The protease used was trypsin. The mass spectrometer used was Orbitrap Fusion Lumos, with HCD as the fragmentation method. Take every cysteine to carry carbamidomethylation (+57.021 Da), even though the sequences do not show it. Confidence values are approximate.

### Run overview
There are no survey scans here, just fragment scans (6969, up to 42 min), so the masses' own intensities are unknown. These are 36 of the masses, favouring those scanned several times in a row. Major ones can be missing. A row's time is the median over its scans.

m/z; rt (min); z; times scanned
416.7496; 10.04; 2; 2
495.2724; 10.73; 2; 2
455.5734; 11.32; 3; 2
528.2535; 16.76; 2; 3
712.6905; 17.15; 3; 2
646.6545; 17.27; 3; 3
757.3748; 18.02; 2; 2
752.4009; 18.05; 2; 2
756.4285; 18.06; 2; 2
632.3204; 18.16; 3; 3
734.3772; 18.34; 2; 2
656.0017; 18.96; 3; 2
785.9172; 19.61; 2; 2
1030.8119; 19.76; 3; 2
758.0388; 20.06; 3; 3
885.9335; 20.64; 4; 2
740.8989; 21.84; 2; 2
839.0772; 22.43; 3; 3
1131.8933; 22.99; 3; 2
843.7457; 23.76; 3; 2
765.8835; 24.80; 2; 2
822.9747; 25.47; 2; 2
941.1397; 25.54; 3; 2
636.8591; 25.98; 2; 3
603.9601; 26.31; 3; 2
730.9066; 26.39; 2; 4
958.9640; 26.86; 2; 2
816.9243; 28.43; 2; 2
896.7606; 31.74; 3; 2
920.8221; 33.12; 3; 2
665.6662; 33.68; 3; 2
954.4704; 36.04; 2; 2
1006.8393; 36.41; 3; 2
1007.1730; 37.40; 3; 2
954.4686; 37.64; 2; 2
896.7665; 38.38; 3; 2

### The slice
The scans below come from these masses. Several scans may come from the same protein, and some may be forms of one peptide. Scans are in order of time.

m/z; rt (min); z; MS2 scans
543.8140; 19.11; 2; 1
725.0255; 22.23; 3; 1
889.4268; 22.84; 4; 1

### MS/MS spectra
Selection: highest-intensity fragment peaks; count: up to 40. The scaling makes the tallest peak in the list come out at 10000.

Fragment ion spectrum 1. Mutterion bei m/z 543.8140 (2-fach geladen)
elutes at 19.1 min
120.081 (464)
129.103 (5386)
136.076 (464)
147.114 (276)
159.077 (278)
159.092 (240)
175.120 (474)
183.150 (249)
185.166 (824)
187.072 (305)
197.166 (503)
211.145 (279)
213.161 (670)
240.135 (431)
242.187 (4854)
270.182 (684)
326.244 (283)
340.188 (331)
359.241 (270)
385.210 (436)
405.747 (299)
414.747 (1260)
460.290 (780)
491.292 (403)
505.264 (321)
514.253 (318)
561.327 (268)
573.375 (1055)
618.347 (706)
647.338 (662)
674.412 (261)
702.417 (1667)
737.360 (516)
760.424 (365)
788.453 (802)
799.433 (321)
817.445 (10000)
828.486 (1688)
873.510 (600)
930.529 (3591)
Interpreted peaks:
mz,ion
175.120,y1
359.241,y3
385.210,b4
460.290,y4
514.253,b5
573.375,y5
702.417,y6
Call: ALEAEITALR - 0.90

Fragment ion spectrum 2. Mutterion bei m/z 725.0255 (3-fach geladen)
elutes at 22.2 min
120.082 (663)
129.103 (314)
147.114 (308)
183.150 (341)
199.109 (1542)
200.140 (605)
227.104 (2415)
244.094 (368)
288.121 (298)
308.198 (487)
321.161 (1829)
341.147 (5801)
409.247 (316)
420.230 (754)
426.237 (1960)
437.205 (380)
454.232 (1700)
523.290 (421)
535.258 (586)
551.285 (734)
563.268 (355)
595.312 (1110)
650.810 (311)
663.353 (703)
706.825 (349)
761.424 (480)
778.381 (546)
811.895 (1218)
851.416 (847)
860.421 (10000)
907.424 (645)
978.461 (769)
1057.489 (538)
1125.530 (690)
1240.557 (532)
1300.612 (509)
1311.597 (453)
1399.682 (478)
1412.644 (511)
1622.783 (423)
Interpreted peaks:
mz,ion
120.082,immonium F
129.103,y1-H2O
147.114,y1
199.109,a2
227.104,b2
244.094,EN internal
288.121,TAD internal
308.198,LPP internal
341.147,b3
409.247,PPLT internal
426.237,a4
437.205,b4-NH3
454.232,b4
523.290,a5
535.258,y4
551.285,b5
563.268,y9++
595.312,PPLTAD internal
663.353,y5
706.825,y12++
761.424,b7
778.381,y6
811.895,y14++
851.416,y15-H2O++
860.421,y15++
907.424,y7
978.461,y8
1125.530,y9
1240.557,y10
1311.597,y11
1412.644,y12
1622.783,y14
Call: PENLPPLTADFAEDKEVCK - 0.99

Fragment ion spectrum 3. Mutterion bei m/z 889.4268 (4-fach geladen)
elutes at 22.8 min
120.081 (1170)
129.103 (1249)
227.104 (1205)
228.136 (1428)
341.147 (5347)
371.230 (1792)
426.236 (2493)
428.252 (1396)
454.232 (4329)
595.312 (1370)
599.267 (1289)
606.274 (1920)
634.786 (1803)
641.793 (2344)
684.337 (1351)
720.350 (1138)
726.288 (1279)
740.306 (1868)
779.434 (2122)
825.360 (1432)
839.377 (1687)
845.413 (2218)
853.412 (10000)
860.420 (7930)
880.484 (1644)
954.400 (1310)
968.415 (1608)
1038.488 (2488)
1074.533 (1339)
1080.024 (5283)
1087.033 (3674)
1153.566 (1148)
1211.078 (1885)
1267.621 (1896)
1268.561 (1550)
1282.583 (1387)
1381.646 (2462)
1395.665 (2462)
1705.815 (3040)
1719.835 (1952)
Interpreted peaks: none made
Call: no peptide assigned

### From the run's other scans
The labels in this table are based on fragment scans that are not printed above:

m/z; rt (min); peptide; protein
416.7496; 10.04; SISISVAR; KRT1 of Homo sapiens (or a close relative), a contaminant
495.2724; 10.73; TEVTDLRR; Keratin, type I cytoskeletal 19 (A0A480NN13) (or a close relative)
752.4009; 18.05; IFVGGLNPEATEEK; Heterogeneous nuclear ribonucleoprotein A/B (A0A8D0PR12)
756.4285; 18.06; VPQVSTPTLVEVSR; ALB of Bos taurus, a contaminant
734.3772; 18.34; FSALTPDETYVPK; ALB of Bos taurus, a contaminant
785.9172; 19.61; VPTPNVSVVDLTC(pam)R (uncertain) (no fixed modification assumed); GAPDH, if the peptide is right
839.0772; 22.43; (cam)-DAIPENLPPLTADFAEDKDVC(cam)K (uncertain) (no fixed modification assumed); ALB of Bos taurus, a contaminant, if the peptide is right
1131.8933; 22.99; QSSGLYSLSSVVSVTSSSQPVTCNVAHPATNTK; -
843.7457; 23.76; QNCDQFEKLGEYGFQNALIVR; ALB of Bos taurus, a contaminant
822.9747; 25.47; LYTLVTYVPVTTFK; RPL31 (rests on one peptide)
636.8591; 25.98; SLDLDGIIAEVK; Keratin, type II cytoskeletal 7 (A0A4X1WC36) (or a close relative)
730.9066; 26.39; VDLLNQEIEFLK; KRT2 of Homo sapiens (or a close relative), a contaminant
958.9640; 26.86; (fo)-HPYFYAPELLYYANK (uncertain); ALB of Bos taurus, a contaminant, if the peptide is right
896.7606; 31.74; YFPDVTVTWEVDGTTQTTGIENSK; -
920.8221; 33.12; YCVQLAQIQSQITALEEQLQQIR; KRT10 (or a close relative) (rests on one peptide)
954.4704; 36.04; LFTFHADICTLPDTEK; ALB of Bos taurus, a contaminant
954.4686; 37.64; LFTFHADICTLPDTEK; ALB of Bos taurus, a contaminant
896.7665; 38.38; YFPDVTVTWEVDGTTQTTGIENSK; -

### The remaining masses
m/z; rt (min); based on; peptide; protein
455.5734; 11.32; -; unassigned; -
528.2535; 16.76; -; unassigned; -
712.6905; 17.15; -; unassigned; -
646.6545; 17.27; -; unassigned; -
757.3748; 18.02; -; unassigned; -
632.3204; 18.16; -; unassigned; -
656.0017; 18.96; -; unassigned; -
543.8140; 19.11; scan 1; ALEAEITALR; -
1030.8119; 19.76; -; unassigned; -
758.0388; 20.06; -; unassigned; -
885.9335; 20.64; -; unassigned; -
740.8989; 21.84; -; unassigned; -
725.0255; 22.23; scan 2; PENLPPLTADFAEDKEVCK; -
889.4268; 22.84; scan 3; unassigned; -
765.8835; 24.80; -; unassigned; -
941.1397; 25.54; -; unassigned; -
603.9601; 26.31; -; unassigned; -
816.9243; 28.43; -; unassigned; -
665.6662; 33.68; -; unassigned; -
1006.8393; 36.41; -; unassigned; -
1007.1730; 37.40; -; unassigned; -